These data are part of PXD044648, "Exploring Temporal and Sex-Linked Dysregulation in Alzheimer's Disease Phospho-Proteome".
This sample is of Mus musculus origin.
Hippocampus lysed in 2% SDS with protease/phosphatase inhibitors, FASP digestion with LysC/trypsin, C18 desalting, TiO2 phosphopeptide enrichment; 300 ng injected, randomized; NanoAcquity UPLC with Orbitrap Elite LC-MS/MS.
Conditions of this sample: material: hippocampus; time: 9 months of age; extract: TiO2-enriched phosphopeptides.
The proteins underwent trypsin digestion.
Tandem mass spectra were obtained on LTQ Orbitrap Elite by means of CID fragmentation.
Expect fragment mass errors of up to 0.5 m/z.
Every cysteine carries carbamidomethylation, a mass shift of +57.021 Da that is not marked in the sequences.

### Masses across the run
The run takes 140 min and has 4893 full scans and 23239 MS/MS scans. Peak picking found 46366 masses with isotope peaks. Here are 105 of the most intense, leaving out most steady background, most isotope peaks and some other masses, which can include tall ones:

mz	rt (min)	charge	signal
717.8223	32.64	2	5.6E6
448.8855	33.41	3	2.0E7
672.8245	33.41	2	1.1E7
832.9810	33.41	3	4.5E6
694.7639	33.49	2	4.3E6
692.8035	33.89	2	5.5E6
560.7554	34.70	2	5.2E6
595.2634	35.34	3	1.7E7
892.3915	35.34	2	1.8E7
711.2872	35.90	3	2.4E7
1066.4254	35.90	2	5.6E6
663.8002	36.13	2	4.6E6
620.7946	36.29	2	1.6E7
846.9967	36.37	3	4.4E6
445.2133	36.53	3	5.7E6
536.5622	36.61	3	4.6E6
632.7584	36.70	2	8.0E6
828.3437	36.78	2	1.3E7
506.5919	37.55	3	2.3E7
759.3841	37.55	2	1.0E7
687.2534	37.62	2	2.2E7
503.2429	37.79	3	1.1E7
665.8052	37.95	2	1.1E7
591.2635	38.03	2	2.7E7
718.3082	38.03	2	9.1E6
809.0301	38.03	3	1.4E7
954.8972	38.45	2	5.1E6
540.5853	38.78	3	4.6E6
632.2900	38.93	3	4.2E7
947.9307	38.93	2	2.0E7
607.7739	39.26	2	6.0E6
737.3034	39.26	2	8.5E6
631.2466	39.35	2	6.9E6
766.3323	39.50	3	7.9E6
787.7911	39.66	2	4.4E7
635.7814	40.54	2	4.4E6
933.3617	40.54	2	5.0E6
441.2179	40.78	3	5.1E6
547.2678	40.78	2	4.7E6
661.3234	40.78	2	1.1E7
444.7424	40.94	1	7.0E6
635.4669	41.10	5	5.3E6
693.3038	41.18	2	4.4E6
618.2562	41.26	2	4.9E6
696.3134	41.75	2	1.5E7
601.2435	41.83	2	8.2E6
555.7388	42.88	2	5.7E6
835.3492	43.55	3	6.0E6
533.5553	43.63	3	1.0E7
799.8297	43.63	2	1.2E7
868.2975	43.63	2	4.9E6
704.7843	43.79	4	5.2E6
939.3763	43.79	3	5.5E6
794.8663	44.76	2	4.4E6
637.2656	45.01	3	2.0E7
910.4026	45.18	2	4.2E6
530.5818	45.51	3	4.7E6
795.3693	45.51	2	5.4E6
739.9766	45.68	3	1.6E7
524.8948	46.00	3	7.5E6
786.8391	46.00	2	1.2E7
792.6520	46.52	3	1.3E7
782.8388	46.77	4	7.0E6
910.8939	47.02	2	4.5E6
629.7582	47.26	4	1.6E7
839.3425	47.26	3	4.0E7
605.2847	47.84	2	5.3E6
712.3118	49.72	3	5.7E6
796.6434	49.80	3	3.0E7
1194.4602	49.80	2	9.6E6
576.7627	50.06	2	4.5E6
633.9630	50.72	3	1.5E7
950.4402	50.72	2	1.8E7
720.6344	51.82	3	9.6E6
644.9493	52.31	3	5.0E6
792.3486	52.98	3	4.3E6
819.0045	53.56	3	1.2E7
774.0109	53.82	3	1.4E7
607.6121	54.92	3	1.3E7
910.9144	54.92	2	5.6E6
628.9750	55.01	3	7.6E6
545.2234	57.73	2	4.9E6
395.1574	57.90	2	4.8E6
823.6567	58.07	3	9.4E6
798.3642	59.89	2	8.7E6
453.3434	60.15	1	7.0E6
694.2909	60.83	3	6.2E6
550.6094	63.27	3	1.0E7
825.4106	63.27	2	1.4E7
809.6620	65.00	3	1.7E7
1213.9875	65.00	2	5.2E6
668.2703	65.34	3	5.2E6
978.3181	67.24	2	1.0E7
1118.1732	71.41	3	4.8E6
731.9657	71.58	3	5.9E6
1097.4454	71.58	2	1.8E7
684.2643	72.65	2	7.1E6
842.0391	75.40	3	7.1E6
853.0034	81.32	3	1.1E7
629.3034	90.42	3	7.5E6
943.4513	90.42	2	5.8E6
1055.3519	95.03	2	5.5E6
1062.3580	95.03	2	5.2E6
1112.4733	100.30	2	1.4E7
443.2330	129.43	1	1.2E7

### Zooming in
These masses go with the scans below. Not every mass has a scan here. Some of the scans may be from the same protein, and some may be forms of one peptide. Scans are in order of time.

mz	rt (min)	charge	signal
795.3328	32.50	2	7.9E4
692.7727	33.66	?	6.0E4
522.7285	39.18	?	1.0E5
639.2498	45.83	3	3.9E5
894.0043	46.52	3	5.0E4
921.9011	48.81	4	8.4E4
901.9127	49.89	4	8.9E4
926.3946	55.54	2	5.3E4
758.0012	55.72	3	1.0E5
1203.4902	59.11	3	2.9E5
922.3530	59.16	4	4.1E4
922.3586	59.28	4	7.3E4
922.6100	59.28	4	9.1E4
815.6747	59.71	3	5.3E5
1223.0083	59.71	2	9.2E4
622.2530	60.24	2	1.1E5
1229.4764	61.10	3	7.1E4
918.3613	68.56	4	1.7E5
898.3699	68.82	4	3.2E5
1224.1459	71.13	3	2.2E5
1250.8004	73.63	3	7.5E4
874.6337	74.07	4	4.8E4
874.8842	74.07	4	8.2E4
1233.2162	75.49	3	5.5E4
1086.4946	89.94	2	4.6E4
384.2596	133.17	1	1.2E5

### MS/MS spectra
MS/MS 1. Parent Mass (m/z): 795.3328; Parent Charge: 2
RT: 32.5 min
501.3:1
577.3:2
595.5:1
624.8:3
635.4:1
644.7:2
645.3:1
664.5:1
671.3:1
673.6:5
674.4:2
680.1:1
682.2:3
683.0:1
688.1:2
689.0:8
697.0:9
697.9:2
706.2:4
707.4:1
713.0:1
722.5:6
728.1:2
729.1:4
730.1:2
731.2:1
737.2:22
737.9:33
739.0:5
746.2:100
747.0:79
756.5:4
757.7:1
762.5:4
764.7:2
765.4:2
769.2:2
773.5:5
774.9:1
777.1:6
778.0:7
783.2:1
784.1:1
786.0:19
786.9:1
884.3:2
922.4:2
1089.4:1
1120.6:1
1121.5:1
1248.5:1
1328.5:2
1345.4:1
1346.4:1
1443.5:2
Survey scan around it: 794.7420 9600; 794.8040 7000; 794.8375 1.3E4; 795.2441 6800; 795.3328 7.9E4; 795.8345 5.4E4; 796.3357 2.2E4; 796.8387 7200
Fragment annotation: 624.8 [y_11-H3PO4++], 671.3 [b_6-H3PO4], 689.0 [y_12-H3PO4++], 706.2 [y_6], 722.5 [b_12++], 737.9 [y_12++], 746.2 [parent-H3PO4++], 1248.5 [y_11-H3PO4], 1443.5 [b_12]
ID: DKKES[+79.9663]TDESEVDK
Match confidence: 95%
From: Leucine-rich repeat-containing protein 7 (Lrrc7, Q80TE7)

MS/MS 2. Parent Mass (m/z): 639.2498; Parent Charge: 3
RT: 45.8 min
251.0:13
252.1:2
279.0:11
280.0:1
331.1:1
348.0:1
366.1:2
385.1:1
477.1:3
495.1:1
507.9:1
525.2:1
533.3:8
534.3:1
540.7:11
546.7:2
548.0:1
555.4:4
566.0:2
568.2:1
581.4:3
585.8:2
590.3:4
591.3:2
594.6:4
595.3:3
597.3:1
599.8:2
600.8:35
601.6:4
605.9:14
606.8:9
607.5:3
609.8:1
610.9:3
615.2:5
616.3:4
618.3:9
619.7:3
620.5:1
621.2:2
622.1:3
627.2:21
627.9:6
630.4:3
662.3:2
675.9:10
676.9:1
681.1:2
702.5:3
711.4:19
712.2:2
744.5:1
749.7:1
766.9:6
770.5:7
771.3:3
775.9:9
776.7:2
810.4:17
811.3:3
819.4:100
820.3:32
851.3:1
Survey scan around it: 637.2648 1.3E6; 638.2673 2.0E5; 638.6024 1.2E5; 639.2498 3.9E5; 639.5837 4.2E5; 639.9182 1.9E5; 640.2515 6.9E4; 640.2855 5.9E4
Fragment annotation: 251.0 [a_2], 279.0 [b_2], 533.3 [y_8++], 540.7 [y_9-H3PO4++ or y_14-H2O+++], 600.8 [y_15+++], 618.3 [y_10++], 627.2 [y_11-H3PO4++], 662.3 [y_12-H3PO4++], 675.9 [y_11++], 711.4 [y_12++], 770.5 [y_14-H3PO4++], 775.9 [y_13++], 810.4 [y_14-H2O++], 819.4 [y_14++]
ID: DYSEADGLS[+79.9663]ERTT[+79.9663]PSK
Match confidence: 60%
Alternatives: DYSEADGLSERT[+79.9663]T[+79.9663]PSK (15%); DYSEADGLS[+79.9663]ERT[+79.9663]TPSK (10%); DYSEADGLS[+79.9663]ERTTPS[+79.9663]K (5%)
Positional isomers that this scan does not fully resolve.
From: Erythrocyte membrane protein band 4.1 like 1 (Epb41l1, E9PV14)

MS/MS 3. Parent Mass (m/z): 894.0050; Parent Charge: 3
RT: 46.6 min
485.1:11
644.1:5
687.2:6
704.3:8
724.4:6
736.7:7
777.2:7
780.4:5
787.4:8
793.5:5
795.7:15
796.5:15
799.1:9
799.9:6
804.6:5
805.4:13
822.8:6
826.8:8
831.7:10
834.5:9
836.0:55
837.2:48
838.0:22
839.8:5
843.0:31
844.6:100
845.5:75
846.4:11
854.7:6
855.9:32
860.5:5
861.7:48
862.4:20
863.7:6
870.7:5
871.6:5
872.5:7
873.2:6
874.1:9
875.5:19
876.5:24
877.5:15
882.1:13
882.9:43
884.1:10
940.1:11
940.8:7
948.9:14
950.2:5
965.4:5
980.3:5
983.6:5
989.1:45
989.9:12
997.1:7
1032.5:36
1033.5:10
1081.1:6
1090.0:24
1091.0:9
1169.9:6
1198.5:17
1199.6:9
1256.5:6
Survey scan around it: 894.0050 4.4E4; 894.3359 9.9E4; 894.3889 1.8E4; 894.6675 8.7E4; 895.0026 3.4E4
Fragment annotation: 485.1 [b_5-NH3], 704.3 [b_7], 834.5 [y_15++], 861.7 [parent-H3PO4+++], 882.9 [y_16++], 948.9 [b_19++], 983.6 [y_19-H3PO4++], 989.1 [y_18++], 1032.5 [y_19++], 1090.0 [y_20++], 1169.9 [y_21++], 1198.5 [y_22++]
ID: GLNGCDSPDPDADDSVGHSPES[+79.9663]EDK
Match confidence: 40%
Alternatives: GLNGCDSPDPDADDSVGHS[+79.9663]PESEDK (30%); GLNGCDS[+79.9663]PDPDADDSVGHSPESEDK (20%); GLNGCDSPDPDADDS[+79.9663]VGHSPESEDK (5%)
Positional isomers that this scan does not fully resolve.
From: Myocyte-specific enhancer factor 2C (Mef2c, Q8CFN5)

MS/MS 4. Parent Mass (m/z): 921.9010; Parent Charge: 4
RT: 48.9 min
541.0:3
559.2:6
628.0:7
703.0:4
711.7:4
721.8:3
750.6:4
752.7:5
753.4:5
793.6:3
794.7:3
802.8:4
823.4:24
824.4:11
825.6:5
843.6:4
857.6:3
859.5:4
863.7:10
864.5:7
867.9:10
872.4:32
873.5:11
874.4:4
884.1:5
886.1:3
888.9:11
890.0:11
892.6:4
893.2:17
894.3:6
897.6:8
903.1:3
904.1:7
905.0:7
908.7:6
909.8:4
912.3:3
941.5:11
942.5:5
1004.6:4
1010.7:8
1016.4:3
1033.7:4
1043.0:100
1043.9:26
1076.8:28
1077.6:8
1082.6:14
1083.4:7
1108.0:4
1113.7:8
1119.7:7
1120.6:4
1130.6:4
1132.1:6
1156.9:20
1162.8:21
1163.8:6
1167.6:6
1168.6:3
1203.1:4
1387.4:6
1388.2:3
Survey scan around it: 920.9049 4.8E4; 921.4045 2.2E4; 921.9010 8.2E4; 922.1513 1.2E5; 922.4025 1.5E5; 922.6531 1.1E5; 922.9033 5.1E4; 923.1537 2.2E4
Fragment annotation: 559.2 [b_5], 912.3 [b_8], 941.5 [y_17++], 1033.7 [y_19-H3PO4++], 1043.0 [y_29+++], 1076.8 [y_30+++], 1082.6 [y_19++], 1132.1 [y_20++], 1162.8 [y_32+++], 1167.6 [y_21++], 1203.1 [y_22++]
ID: AQEETPQQPEAAAAVTT[+79.9663]PVT[+79.9663]PAGHSHPETNSNEK
Match confidence: 35%
Alternatives: AQEETPQQPEAAAAVT[+79.9663]TPVT[+79.9663]PAGHSHPETNSNEK (25%); AQEETPQQPEAAAAVTT[+79.9663]PVTPAGHSHPETNS[+79.9663]NEK (10%); AQEETPQQPEAAAAVT[+79.9663]TPVTPAGHSHPETNS[+79.9663]NEK (5%)
Positional isomers that this scan does not fully resolve.
From: Erythrocyte membrane protein band 4.1 like 1 (Epb41l1, E9PV14), if the peptide is right

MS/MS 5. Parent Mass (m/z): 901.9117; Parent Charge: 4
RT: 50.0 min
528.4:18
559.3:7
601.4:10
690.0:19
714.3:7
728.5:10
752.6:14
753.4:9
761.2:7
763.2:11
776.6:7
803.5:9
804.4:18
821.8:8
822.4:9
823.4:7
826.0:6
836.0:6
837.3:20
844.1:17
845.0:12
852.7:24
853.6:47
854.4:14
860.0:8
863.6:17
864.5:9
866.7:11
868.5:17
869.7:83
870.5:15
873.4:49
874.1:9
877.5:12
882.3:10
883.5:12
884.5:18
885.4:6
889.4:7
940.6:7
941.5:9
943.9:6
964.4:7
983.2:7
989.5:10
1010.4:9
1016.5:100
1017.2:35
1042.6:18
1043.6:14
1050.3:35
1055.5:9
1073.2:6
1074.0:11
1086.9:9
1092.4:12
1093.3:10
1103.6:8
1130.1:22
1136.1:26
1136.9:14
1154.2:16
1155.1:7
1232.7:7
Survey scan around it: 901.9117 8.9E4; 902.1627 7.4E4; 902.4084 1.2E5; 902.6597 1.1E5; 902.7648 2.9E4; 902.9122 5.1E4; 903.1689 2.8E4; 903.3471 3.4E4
Fragment annotation: 528.4 [y_9++], 559.3 [b_5], 728.5 [y_20+++], 803.5 [y_15++ or y_7-H2O], 853.6 [b_17-H3PO4++], 877.5 [parent-H3PO4++++], 1016.5 [y_29+++], 1042.6 [y_19++], 1055.5 [y_9], 1136.1 [y_32+++]
ID: AQEETPQQPEAAAAVTT[+79.9663]PVTPAGHSHPETNSNEK
Match confidence: 40%
Alternatives: AQEETPQQPEAAAAVT[+79.9663]TPVTPAGHSHPETNSNEK (20%); AQEET[+79.9663]PQQPEAAAAVTTPVTPAGHSHPETNSNEK (15%); AQEETPQQPEAAAAVTTPVT[+79.9663]PAGHSHPETNSNEK (5%)
Positional isomers that this scan does not fully resolve.
From: Erythrocyte membrane protein band 4.1 like 1 (Epb41l1, E9PV14)

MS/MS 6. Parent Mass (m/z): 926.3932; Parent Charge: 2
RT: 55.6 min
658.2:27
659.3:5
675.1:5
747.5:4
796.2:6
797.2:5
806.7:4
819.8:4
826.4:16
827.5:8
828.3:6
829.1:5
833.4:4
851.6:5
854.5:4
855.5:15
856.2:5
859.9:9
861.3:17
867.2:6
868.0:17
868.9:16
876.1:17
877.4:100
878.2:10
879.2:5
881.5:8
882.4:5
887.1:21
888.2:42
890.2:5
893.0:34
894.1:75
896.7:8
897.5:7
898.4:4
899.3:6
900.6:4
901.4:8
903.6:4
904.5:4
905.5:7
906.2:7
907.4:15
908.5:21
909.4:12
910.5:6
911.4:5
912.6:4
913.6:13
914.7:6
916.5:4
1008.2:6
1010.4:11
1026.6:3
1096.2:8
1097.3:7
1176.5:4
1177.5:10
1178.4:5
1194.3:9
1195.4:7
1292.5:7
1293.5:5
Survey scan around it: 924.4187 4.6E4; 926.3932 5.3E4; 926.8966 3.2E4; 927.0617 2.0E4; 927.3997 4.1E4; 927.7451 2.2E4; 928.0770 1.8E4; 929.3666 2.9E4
Fragment annotation: 658.2 [y_6], 659.3 [y_6 13C], 675.1 [b_6], 826.4 [y_8], 827.5 [y_8 13C], 861.3 [y_16++], 877.4 [parent-H3PO4++], 1008.2 [b_9-H2O], 1010.4 [y_10], 1176.5 [b_11-H2O], 1177.5 [y_11], 1178.4 [y_11 13C], 1194.3 [b_11], 1195.4 [b_11 13C], 1292.5 [y_12]
ID: MEAEVDS[+79.9663]PSPAPSLGER
Match confidence: 95%
From: Chromodomain helicase DNA binding protein 3 (Chd3, B1AR17)

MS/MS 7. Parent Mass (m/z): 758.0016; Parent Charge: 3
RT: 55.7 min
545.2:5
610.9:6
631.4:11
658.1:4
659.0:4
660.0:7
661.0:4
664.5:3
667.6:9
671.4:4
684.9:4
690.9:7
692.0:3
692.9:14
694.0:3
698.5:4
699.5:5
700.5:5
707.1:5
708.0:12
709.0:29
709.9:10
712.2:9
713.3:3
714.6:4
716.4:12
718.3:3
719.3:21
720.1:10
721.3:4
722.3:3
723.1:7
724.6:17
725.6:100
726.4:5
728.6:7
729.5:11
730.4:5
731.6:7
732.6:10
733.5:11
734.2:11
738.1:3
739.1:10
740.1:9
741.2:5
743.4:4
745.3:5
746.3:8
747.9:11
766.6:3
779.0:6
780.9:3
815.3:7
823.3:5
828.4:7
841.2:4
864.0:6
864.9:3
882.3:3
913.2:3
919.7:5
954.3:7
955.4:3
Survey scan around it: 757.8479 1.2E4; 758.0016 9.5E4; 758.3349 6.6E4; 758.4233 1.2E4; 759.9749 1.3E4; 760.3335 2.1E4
Fragment annotation: 610.9 [b_12-H3PO4++], 631.4 [y_11++], 667.6 [b_13-H3PO4++], 712.2 [y_6], 713.3 [y_6 13C], 716.4 [b_7 or b_13++], 725.6 [parent-H3PO4+++], 743.4 [y_7-H3PO4], 954.3 [y_8], 955.4 [y_8 13C]
ID: SDSQQAVKS[+79.9663]PPLLES[+79.9663]PDASR
Match confidence: 70%
Alternatives: SDSQQAVKS[+79.9663]PPLLESPDAS[+79.9663]R (10%); S[+79.9663]DSQQAVKSPPLLES[+79.9663]PDASR (5%)
Positional isomers that this scan does not fully resolve.
From: Sorting nexin-17 (Snx17, Q8BVL3)

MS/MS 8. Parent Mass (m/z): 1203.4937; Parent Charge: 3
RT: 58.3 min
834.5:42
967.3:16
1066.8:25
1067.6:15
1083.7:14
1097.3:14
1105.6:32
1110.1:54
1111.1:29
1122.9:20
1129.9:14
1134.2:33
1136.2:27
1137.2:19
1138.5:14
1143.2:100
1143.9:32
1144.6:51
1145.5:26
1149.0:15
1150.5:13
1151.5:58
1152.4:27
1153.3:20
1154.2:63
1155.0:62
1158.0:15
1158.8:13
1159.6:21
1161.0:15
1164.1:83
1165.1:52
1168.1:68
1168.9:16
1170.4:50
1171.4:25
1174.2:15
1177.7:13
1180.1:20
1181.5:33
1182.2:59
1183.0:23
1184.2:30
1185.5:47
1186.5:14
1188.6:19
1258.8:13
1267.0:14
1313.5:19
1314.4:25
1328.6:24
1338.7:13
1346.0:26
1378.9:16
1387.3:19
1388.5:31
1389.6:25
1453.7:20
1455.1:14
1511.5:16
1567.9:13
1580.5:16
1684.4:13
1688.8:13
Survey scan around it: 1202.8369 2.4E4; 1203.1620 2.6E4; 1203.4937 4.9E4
Fragment annotation: 834.5 [y_7], 1066.8 [y_18++ or b_21++], 1110.1 [y_19++ or b_22++], 1144.6 [b_12], 1145.5 [b_12 13C], 1151.5 [b_23-H3PO4++ or y_31+++], 1170.4 [parent-H3PO4+++], 1313.5 [b_25++], 1346.0 [y_24++], 1387.3 [b_26++], 1388.5 [y_11 or b_14], 1453.7 [y_26++], 1511.5 [y_27++]
ID: GPSSQEDESGGLEDSPDRGACST[+79.9663]PEM[+15.9949]PQFESVK via the M+2 peak
Match confidence: 20%
Alternatives: GPSSQEDESGGLEDSPDRGACS[+79.9663]TPEM[+15.9949]PQFESVK via the M+2 peak (20%); GPSSQEDESGGLEDS[+79.9663]PDRGACSTPEM[+15.9949]PQFESVK via the M+2 peak (15%)
Positional isomers that this scan does not fully resolve.
From: Erythrocyte membrane protein band 4.1 like 1 (Epb41l1, E9PV14), if the peptide is right

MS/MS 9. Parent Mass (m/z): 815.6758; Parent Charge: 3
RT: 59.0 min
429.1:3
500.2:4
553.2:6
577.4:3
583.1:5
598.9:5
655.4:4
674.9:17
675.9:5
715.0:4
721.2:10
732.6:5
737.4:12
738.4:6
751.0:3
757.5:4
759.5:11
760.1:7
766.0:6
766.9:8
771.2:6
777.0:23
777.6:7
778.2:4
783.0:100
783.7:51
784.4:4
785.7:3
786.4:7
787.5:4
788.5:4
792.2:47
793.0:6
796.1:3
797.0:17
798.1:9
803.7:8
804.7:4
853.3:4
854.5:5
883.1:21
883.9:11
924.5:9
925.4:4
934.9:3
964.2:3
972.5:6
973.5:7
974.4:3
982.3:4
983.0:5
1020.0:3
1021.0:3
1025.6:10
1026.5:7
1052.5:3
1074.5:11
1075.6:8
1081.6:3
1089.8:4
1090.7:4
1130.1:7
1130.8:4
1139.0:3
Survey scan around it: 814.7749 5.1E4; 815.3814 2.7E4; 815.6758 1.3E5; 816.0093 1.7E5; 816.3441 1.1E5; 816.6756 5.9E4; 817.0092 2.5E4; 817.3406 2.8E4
Fragment annotation: 577.4 [y_5], 674.9 [y_11++], 732.6 [y_12++], 783.0 [parent-H3PO4+++], 792.2 [y_20+++], 797.0 [y_13++], 853.3 [b_8], 854.5 [y_14++], 883.1 [y_15++], 924.5 [y_16-H3PO4++], 934.9 [b_16++], 973.5 [y_16++], 982.3 [b_9], 1020.0 [b_18++], 1025.6 [y_18-H3PO4++], 1074.5 [y_18++]
ID: APESDT[+79.9663]GDEDQDQERDAVFLK
Match confidence: 85%
Alternatives: APES[+79.9663]DTGDEDQDQERDAVFLK (10%)
Positional isomers that this scan does not fully resolve.
From: Erythrocyte membrane protein band 4.1 like 1 (Epb41l1, E9PV14)

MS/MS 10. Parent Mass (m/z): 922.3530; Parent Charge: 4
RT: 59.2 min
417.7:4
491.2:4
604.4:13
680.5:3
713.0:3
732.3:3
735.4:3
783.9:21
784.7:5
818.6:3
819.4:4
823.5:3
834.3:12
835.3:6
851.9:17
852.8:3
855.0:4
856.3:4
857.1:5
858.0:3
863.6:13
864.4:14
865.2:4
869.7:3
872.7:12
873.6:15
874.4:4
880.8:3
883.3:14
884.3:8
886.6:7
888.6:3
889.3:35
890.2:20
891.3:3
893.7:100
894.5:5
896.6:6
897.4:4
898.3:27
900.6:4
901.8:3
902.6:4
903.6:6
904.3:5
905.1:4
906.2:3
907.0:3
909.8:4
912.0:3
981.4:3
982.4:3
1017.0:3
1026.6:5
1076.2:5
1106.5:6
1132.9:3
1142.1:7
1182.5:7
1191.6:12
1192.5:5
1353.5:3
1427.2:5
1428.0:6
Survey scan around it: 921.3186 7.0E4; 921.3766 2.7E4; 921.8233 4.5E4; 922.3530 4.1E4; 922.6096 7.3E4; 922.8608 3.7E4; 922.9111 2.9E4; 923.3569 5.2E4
Fragment annotation: 604.4 [y_10++], 834.3 [y_7], 835.3 [y_7 13C], 893.7 [y_25-H3PO4+++], 898.3 [parent-H3PO4++++], 981.4 [y_8], 1026.6 [y_18++], 1191.6 [b_23-H3PO4++]
ID: GPSS[+79.9663]QEDESGGLEDS[+79.9663]PDRGACSTPEM[+15.9949]PQFESVK
Match confidence: 20%
Alternatives: GPS[+79.9663]SQEDESGGLEDS[+79.9663]PDRGACSTPEM[+15.9949]PQFESVK (20%); GPSSQEDES[+79.9663]GGLEDS[+79.9663]PDRGACSTPEM[+15.9949]PQFESVK (10%); GPSS[+79.9663]QEDESGGLEDSPDRGACST[+79.9663]PEM[+15.9949]PQFESVK (5%)
Positional isomers that this scan does not fully resolve.
From: Erythrocyte membrane protein band 4.1 like 1 (Epb41l1, E9PV14), if the peptide is right

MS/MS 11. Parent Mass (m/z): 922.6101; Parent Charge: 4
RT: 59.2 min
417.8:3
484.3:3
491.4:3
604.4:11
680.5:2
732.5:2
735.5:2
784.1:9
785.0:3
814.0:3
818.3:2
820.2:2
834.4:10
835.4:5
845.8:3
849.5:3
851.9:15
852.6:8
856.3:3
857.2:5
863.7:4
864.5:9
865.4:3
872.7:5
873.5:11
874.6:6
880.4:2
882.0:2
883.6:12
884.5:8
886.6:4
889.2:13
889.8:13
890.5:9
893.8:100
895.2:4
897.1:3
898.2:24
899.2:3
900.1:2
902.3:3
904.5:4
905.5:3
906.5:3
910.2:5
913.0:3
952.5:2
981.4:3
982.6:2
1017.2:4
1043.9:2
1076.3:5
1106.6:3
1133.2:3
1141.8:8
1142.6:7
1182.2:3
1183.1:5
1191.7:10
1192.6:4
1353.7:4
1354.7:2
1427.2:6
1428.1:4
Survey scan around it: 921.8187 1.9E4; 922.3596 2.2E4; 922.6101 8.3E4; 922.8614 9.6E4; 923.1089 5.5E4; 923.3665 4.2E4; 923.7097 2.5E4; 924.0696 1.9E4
Fragment annotation: 604.4 [y_10++], 834.4 [y_7], 893.8 [y_25-H3PO4+++], 898.2 [parent-H3PO4++++], 910.2 [b_8], 981.4 [y_8], 982.6 [y_8 13C], 1106.6 [b_21++], 1183.1 [y_21-H3PO4++], 1191.7 [b_23-H3PO4++]
ID: GPSS[+79.9663]QEDESGGLEDSPDRGACST[+79.9663]PEM[+15.9949]PQFESVK via the M+1 peak
Match confidence: 10%
Alternatives: GPS[+79.9663]SQEDESGGLEDSPDRGACST[+79.9663]PEM[+15.9949]PQFESVK via the M+1 peak (10%); GPSS[+79.9663]QEDESGGLEDS[+79.9663]PDRGACSTPEM[+15.9949]PQFESVK via the M+1 peak (10%); GPS[+79.9663]SQEDESGGLEDS[+79.9663]PDRGACSTPEM[+15.9949]PQFESVK via the M+1 peak (10%)
Positional isomers that this scan does not fully resolve.
From: Erythrocyte membrane protein band 4.1 like 1 (Epb41l1, E9PV14), if the peptide is right

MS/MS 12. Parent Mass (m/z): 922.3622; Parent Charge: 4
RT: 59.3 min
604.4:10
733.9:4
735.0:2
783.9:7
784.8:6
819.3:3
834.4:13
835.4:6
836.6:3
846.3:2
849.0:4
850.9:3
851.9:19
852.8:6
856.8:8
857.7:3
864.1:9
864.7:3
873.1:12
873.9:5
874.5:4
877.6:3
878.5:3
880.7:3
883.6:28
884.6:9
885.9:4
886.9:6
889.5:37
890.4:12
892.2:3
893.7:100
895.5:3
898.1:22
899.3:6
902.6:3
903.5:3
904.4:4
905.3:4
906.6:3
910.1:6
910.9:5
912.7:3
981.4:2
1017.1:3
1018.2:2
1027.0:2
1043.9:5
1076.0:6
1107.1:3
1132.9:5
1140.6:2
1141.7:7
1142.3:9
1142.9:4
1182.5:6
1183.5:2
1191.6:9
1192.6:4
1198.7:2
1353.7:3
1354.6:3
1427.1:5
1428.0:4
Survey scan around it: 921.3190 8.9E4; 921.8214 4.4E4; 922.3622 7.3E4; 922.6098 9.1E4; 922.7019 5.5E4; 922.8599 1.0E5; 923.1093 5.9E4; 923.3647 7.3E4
Fragment annotation: 604.4 [y_10++], 834.4 [y_7], 835.4 [y_7 13C], 893.7 [y_25-H3PO4+++], 898.1 [parent-H3PO4++++], 981.4 [y_8], 1191.6 [b_23-H3PO4++]
ID: GPSS[+79.9663]QEDESGGLEDS[+79.9663]PDRGACSTPEM[+15.9949]PQFESVK
Match confidence: 20%
Alternatives: GPS[+79.9663]SQEDESGGLEDS[+79.9663]PDRGACSTPEM[+15.9949]PQFESVK (15%); GPSS[+79.9663]QEDESGGLEDSPDRGACST[+79.9663]PEM[+15.9949]PQFESVK (10%); GPS[+79.9663]SQEDESGGLEDSPDRGACST[+79.9663]PEM[+15.9949]PQFESVK (10%)
Positional isomers that this scan does not fully resolve.
From: Erythrocyte membrane protein band 4.1 like 1 (Epb41l1, E9PV14), if the peptide is right

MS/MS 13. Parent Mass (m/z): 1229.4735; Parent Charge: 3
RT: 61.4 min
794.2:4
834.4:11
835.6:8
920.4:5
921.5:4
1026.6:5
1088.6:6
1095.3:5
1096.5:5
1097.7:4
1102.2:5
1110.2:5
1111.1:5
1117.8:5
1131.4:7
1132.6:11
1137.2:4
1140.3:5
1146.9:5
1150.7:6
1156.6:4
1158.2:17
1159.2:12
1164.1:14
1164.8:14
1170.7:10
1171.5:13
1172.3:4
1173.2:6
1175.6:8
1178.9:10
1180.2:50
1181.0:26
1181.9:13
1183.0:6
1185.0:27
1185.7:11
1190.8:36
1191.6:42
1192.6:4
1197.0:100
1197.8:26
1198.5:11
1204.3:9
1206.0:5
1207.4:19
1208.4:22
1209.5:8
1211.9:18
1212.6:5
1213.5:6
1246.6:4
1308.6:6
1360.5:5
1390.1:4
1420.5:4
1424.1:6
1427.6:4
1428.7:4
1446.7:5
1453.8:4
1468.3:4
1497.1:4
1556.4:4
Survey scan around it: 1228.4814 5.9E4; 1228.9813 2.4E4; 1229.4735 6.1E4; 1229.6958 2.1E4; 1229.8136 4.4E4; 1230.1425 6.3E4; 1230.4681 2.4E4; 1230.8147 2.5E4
Fragment annotation: 834.4 [y_7], 1026.6 [y_18++], 1110.2 [y_19++], 1191.6 [b_23-H3PO4++], 1197.0 [parent-H3PO4+++], 1207.4 [y_10 or b_12-NH3], 1308.6 [y_11], 1453.8 [y_26++]
ID: GPSS[+79.9663]QEDESGGLEDS[+79.9663]PDRGACSTPEM[+15.9949]PQFESVK
Match confidence: 40%
Alternatives: GPS[+79.9663]SQEDESGGLEDS[+79.9663]PDRGACSTPEM[+15.9949]PQFESVK (35%); GPSSQEDES[+79.9663]GGLEDS[+79.9663]PDRGACSTPEM[+15.9949]PQFESVK (10%)
Positional isomers that this scan does not fully resolve.
From: Erythrocyte membrane protein band 4.1 like 1 (Epb41l1, E9PV14), if the peptide is right

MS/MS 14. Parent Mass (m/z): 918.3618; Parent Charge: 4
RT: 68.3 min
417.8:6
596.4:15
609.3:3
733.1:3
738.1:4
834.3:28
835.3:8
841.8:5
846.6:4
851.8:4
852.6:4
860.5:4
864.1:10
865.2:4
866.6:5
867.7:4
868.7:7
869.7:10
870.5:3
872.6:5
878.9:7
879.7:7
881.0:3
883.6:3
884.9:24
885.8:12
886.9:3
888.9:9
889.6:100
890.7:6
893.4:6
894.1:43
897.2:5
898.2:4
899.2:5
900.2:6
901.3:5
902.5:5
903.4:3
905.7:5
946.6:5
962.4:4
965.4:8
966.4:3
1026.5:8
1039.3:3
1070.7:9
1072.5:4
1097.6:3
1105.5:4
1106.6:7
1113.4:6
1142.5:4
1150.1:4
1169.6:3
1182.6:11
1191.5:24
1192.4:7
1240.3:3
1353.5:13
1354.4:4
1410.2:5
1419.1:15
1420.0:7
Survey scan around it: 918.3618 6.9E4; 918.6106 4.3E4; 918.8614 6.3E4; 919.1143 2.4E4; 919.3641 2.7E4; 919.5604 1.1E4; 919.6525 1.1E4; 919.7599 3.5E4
Fragment annotation: 596.4 [y_10++], 609.3 [y_5], 834.3 [y_7], 894.1 [parent-H3PO4++++], 899.2 [b_9-H2O], 962.4 [b_18++], 965.4 [y_8], 966.4 [y_8 13C], 1026.5 [b_20++], 1106.6 [b_21++], 1150.1 [b_22++], 1191.5 [y_10], 1192.4 [y_10 13C], 1353.5 [b_25++], 1419.1 [b_26++]
ID: GPSSQEDESGGLEDS[+79.9663]PDRGACST[+79.9663]PEMPQFESVK
Match confidence: 30%
Alternatives: GPSSQEDESGGLEDS[+79.9663]PDRGACS[+79.9663]TPEMPQFESVK (15%); GPSS[+79.9663]QEDESGGLEDSPDRGACST[+79.9663]PEMPQFESVK (10%); GPS[+79.9663]SQEDESGGLEDSPDRGACST[+79.9663]PEMPQFESVK (10%)
Positional isomers that this scan does not fully resolve.
From: Erythrocyte membrane protein band 4.1 like 1 (Epb41l1, E9PV14), if the peptide is right

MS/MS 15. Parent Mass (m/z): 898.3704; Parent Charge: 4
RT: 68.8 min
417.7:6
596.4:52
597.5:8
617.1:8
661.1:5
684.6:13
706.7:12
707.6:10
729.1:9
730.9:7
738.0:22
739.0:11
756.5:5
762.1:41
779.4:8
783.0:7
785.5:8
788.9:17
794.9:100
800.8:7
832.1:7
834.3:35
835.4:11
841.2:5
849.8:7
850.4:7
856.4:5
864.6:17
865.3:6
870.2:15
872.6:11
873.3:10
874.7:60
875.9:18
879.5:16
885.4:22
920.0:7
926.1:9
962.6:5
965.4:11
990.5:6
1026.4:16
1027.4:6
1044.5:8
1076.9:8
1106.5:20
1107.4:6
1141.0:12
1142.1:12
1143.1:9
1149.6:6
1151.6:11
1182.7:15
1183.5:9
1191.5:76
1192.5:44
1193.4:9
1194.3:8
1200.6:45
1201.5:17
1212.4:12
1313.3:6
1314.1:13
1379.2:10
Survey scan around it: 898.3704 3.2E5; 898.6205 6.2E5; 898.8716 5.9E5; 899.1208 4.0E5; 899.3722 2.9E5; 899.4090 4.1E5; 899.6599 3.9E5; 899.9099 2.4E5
Fragment annotation: 417.7 [y_7++], 596.4 [y_10++], 834.3 [y_7], 962.6 [b_18++], 965.4 [y_8], 1026.4 [b_20++], 1106.5 [b_21++], 1141.0 [b_22-H2O++], 1151.6 [b_23-H3PO4++], 1191.5 [y_10], 1192.5 [y_10 13C], 1200.6 [b_23++], 1379.2 [b_26++]
ID: GPSS[+79.9663]QEDESGGLEDSPDRGACSTPEMPQFESVK
Match confidence: 25%
Alternatives: GPSSQEDESGGLEDS[+79.9663]PDRGACSTPEMPQFESVK (25%); GPS[+79.9663]SQEDESGGLEDSPDRGACSTPEMPQFESVK (25%); GPSSQEDES[+79.9663]GGLEDSPDRGACSTPEMPQFESVK (15%)
Positional isomers that this scan does not fully resolve.
From: Erythrocyte membrane protein band 4.1 like 1 (Epb41l1, E9PV14)

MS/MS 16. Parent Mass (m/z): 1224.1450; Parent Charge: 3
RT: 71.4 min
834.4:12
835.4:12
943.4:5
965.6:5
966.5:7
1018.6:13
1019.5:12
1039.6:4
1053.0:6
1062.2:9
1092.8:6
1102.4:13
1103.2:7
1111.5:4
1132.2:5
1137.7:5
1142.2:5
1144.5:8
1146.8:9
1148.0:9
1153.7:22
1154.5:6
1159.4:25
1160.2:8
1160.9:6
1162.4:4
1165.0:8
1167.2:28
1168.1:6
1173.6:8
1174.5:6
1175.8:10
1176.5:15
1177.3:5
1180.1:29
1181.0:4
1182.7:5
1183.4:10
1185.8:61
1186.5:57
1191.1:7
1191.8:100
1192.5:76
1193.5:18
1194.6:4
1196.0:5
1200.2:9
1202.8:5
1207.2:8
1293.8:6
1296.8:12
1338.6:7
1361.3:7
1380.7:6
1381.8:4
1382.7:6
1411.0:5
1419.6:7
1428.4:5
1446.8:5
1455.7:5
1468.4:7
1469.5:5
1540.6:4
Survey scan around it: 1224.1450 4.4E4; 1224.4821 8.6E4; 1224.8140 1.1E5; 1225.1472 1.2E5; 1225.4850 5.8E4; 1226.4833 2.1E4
Fragment annotation: 834.4 [y_7], 1018.6 [y_18++], 1053.0 [y_19-H3PO4++], 1102.4 [y_19++], 1146.8 [b_21++], 1159.4 [y_20++], 1173.6 [y_10-H2O], 1174.5 [y_10-H2O 13C], 1191.8 [parent-H3PO4+++], 1468.4 [b_14], 1469.5 [b_14 13C]
ID: GPSS[+79.9663]QEDESGGLEDS[+79.9663]PDRGACSTPEMPQFESVK
Match confidence: 35%
Alternatives: GPS[+79.9663]SQEDESGGLEDS[+79.9663]PDRGACSTPEMPQFESVK (30%); GPSSQEDES[+79.9663]GGLEDS[+79.9663]PDRGACSTPEMPQFESVK (10%)
Positional isomers that this scan does not fully resolve.
From: Erythrocyte membrane protein band 4.1 like 1 (Epb41l1, E9PV14), if the peptide is right

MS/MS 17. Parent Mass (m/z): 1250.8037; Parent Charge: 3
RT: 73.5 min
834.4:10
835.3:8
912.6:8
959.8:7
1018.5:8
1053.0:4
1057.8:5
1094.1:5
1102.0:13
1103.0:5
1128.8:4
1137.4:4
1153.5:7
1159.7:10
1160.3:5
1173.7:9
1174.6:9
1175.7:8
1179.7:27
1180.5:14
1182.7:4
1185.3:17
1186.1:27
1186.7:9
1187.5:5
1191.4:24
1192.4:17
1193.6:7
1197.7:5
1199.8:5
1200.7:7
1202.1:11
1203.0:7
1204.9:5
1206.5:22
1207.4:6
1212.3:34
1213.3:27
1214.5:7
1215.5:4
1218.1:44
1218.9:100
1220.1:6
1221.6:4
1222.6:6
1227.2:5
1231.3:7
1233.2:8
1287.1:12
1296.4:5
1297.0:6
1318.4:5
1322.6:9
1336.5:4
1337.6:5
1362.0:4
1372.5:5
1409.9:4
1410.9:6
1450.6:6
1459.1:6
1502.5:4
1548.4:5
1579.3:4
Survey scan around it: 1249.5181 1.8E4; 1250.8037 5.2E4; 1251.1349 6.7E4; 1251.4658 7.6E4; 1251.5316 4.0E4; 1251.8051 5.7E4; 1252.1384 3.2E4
Fragment annotation: 834.4 [y_7], 912.6 [y_16++], 1018.5 [y_18++], 1053.0 [y_19-H3PO4++], 1102.0 [y_19++], 1137.4 [b_21-H3PO4++], 1159.7 [y_20++], 1186.7 [b_21++], 1191.4 [y_10], 1192.4 [y_10 13C], 1206.5 [b_12-H3PO4], 1207.4 [b_12-H3PO4 13C], 1218.1 [parent-H3PO4+++], 1337.6 [y_24++], 1409.9 [b_26-H3PO4++], 1548.4 [b_14]
ID: GPS[+79.9663]S[+79.9663]QEDESGGLEDS[+79.9663]PDRGACSTPEMPQFESVK
Match confidence: 25%
Alternatives: GPSS[+79.9663]QEDES[+79.9663]GGLEDS[+79.9663]PDRGACSTPEMPQFESVK (25%); GPS[+79.9663]SQEDES[+79.9663]GGLEDS[+79.9663]PDRGACSTPEMPQFESVK (25%)
Positional isomers that this scan does not fully resolve.
From: Erythrocyte membrane protein band 4.1 like 1 (Epb41l1, E9PV14), if the peptide is right

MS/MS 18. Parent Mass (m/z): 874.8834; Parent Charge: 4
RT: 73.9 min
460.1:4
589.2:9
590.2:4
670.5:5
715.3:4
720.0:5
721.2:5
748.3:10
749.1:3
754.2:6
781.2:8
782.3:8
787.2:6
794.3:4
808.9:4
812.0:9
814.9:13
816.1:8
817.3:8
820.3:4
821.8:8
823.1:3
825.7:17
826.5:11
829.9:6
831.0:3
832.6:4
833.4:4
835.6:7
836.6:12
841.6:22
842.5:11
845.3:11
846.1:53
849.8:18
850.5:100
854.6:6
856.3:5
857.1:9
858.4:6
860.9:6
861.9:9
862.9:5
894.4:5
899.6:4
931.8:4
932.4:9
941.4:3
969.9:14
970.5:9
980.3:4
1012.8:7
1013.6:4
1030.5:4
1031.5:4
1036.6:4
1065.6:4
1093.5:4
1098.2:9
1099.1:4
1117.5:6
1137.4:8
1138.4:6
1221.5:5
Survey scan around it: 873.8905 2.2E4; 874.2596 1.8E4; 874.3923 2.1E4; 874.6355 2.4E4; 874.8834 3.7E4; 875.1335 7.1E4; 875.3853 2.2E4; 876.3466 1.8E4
Fragment annotation: 460.1 [y_5], 589.2 [y_6], 590.2 [y_6 13C], 812.0 [b_14-H3PO4++], 850.5 [parent-H3PO4++++], 969.9 [b_25+++]
ID: YS[+79.9663]GHDDLIRSDVS[+79.9663]DISTHTVTYGNIEGNAAK via the M+1 peak
Match confidence: 25%
Alternatives: YSGHDDLIRS[+79.9663]DVS[+79.9663]DISTHTVTYGNIEGNAAK via the M+1 peak (20%); YS[+79.9663]GHDDLIRS[+79.9663]DVSDISTHTVTYGNIEGNAAK via the M+1 peak (5%); YS[+79.9663]GHDDLIRSDVSDIS[+79.9663]THTVTYGNIEGNAAK via the M+1 peak (5%)
Positional isomers that this scan does not fully resolve.
From: Glutamate receptor ionotropic, NMDA 2B (Grin2b, Q01097), if the peptide is right

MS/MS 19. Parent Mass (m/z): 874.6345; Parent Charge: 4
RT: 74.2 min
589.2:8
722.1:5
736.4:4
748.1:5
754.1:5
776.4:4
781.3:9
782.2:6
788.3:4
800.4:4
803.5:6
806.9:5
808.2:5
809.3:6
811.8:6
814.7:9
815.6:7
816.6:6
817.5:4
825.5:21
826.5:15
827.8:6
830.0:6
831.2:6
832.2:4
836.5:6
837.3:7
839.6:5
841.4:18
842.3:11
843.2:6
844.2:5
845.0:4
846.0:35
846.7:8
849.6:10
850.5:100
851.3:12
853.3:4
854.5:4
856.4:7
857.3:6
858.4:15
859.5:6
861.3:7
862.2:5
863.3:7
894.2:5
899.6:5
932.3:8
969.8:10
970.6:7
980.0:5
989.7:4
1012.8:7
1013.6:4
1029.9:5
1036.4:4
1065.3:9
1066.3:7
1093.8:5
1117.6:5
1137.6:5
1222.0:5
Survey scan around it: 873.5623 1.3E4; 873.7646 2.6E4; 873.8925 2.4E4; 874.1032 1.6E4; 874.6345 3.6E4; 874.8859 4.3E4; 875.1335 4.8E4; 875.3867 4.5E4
Fragment annotation: 589.2 [y_6], 850.5 [parent-H3PO4++++], 932.3 [b_24+++], 969.8 [b_25+++], 1036.4 [y_10]
ID: YS[+79.9663]GHDDLIRSDVS[+79.9663]DISTHTVTYGNIEGNAAK
Match confidence: 25%
Alternatives: YS[+79.9663]GHDDLIRS[+79.9663]DVSDISTHTVTYGNIEGNAAK (20%); YSGHDDLIRS[+79.9663]DVS[+79.9663]DISTHTVTYGNIEGNAAK (15%)
Positional isomers that this scan does not fully resolve.
From: Glutamate receptor ionotropic, NMDA 2B (Grin2b, Q01097), if the peptide is right

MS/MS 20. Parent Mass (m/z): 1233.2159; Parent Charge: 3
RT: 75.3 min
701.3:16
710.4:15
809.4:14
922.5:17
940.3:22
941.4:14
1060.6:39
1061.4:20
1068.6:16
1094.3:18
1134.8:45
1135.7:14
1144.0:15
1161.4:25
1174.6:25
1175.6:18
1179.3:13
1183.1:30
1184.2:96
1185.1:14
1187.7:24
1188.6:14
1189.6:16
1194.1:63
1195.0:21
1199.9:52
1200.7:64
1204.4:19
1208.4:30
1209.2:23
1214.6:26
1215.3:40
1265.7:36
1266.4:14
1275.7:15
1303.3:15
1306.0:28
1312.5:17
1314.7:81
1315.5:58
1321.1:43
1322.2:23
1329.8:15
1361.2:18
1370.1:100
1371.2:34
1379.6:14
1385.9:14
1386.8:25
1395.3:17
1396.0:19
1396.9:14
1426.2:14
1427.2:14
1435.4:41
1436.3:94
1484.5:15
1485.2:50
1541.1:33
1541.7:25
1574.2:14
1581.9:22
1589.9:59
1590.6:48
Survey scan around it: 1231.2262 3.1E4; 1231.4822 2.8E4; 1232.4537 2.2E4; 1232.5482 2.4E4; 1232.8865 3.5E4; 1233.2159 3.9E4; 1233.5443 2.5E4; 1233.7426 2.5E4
Fragment annotation: 710.4 [b_7-H2O], 809.4 [b_8-H2O], 922.5 [b_9-H2O], 940.3 [b_9], 1060.6 [y_29+++], 1068.6 [b_10], 1094.3 [y_30+++], 1266.4 [y_23++ or y_24-H3PO4++], 1485.2 [y_27++], 1541.7 [y_28++]
ID: EATDTPIVIQPAS[+79.9663]ATETTQLTADSHPSYHTDGFN[+0.9840] via the M+1 peak
Match confidence: 85%
From: DnaJ homolog subfamily C member 5 (Dnajc5, P60904)

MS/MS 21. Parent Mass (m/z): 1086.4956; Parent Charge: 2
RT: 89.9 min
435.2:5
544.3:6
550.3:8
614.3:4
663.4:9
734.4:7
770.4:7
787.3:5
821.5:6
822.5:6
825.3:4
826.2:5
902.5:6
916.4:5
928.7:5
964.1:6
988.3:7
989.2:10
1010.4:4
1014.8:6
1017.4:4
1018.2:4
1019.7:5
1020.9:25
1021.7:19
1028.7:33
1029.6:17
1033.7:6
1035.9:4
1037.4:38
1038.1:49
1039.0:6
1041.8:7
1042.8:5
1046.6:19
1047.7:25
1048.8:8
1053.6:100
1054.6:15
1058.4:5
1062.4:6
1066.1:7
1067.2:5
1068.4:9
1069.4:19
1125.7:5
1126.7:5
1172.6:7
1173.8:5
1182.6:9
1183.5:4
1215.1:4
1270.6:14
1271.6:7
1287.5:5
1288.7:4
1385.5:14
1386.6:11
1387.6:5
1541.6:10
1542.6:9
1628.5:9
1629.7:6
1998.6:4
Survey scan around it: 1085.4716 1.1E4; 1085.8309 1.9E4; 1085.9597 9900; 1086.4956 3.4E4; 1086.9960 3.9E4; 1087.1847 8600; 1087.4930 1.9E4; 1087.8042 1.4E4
Fragment annotation: 435.2 [y_3], 544.3 [b_5], 550.3 [y_4], 614.3 [b_6-NH3], 663.4 [y_5], 734.4 [y_6], 770.4 [b_8-NH3], 787.3 [b_8], 822.5 [y_16-H3PO4++], 902.5 [b_9], 928.7 [y_17++], 964.1 [y_18++], 1028.7 [y_9-H3PO4], 1037.4 [parent-H3PO4++], 1046.6 [b_11], 1172.6 [y_11-H3PO4], 1270.6 [y_11], 1287.5 [y_12-H3PO4], 1288.7 [y_12-H3PO4 13C], 1385.5 [y_12], 1541.6 [y_14], 1542.6 [y_14 13C], 1628.5 [y_15], 1629.7 [y_15 13C]
ID: NMANLSGVN[+0.9840]GSPQS[+79.9663]ALDFIR
Match confidence: 90%
From: Glutamate receptor ionotropic, NMDA 2B (Grin2b, Q01097)

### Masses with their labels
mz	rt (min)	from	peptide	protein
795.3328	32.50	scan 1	DKKES[+79.9663]TDESEVDK	Lrrc7
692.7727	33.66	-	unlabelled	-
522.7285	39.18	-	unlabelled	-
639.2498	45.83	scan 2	DYSEADGLS[+79.9663]ERTT[+79.9663]PSK (site uncertain)	Epb41l1
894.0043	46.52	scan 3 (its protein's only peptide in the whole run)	GLNGCDSPDPDADDSVGHSPES[+79.9663]EDK (site uncertain)	Mef2c (rests on one peptide)
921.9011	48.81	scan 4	AQEETPQQPEAAAAVTT[+79.9663]PVT[+79.9663]PAGHSHPETNSNEK (only a guess)	Epb41l1, if the peptide is right
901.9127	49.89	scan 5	AQEETPQQPEAAAAVTT[+79.9663]PVTPAGHSHPETNSNEK (site uncertain)	Epb41l1
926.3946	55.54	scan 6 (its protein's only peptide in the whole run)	MEAEVDS[+79.9663]PSPAPSLGER	Chd3 (rests on one peptide)
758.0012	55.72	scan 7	SDSQQAVKS[+79.9663]PPLLES[+79.9663]PDASR (site uncertain)	Snx17
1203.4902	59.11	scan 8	GPSSQEDESGGLEDSPDRGACST[+79.9663]PEM[+15.9949]PQFESVK via the M+2 peak (only a guess)	Epb41l1, if the peptide is right
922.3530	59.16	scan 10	GPSS[+79.9663]QEDESGGLEDS[+79.9663]PDRGACSTPEM[+15.9949]PQFESVK (only a guess)	Epb41l1, if the peptide is right
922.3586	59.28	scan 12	GPSS[+79.9663]QEDESGGLEDS[+79.9663]PDRGACSTPEM[+15.9949]PQFESVK (only a guess)	Epb41l1, if the peptide is right
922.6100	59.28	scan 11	GPSS[+79.9663]QEDESGGLEDSPDRGACST[+79.9663]PEM[+15.9949]PQFESVK via the M+1 peak (only a guess)	Epb41l1, if the peptide is right
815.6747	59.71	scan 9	APESDT[+79.9663]GDEDQDQERDAVFLK (site uncertain)	Epb41l1
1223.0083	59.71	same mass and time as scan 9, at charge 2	APESDT[+79.9663]GDEDQDQERDAVFLK (site uncertain)	Epb41l1
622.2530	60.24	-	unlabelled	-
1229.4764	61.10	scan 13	GPSS[+79.9663]QEDESGGLEDS[+79.9663]PDRGACSTPEM[+15.9949]PQFESVK (only a guess)	Epb41l1, if the peptide is right
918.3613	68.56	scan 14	GPSSQEDESGGLEDS[+79.9663]PDRGACST[+79.9663]PEMPQFESVK (only a guess)	Epb41l1, if the peptide is right
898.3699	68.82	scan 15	GPSS[+79.9663]QEDESGGLEDSPDRGACSTPEMPQFESVK (site uncertain)	Epb41l1
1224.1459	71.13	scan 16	GPSS[+79.9663]QEDESGGLEDS[+79.9663]PDRGACSTPEMPQFESVK (only a guess)	Epb41l1, if the peptide is right
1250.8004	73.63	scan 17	GPS[+79.9663]S[+79.9663]QEDESGGLEDS[+79.9663]PDRGACSTPEMPQFESVK (only a guess)	Epb41l1, if the peptide is right
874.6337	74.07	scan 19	YS[+79.9663]GHDDLIRSDVS[+79.9663]DISTHTVTYGNIEGNAAK (only a guess)	Grin2b, if the peptide is right
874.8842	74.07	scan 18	YS[+79.9663]GHDDLIRSDVS[+79.9663]DISTHTVTYGNIEGNAAK via the M+1 peak (only a guess)	Grin2b, if the peptide is right
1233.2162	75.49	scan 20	EATDTPIVIQPAS[+79.9663]ATETTQLTADSHPSYHTDGFN[+0.9840] via the M+1 peak	Dnajc5
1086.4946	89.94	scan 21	NMANLSGVN[+0.9840]GSPQS[+79.9663]ALDFIR	Grin2b
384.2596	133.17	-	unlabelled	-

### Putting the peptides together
- Scans 2, 5, 9 and 15: 4 peptides of Erythrocyte membrane protein band 4.1 like 1 (Epb41l1, E9PV14). These scans cover residues 14-47, 67-82, 1252-1272 and 1340-1372 of its 1556 residues. Scans 4, 8, 10, 11, 12, 13, 14, 16 and 17 may belong here too.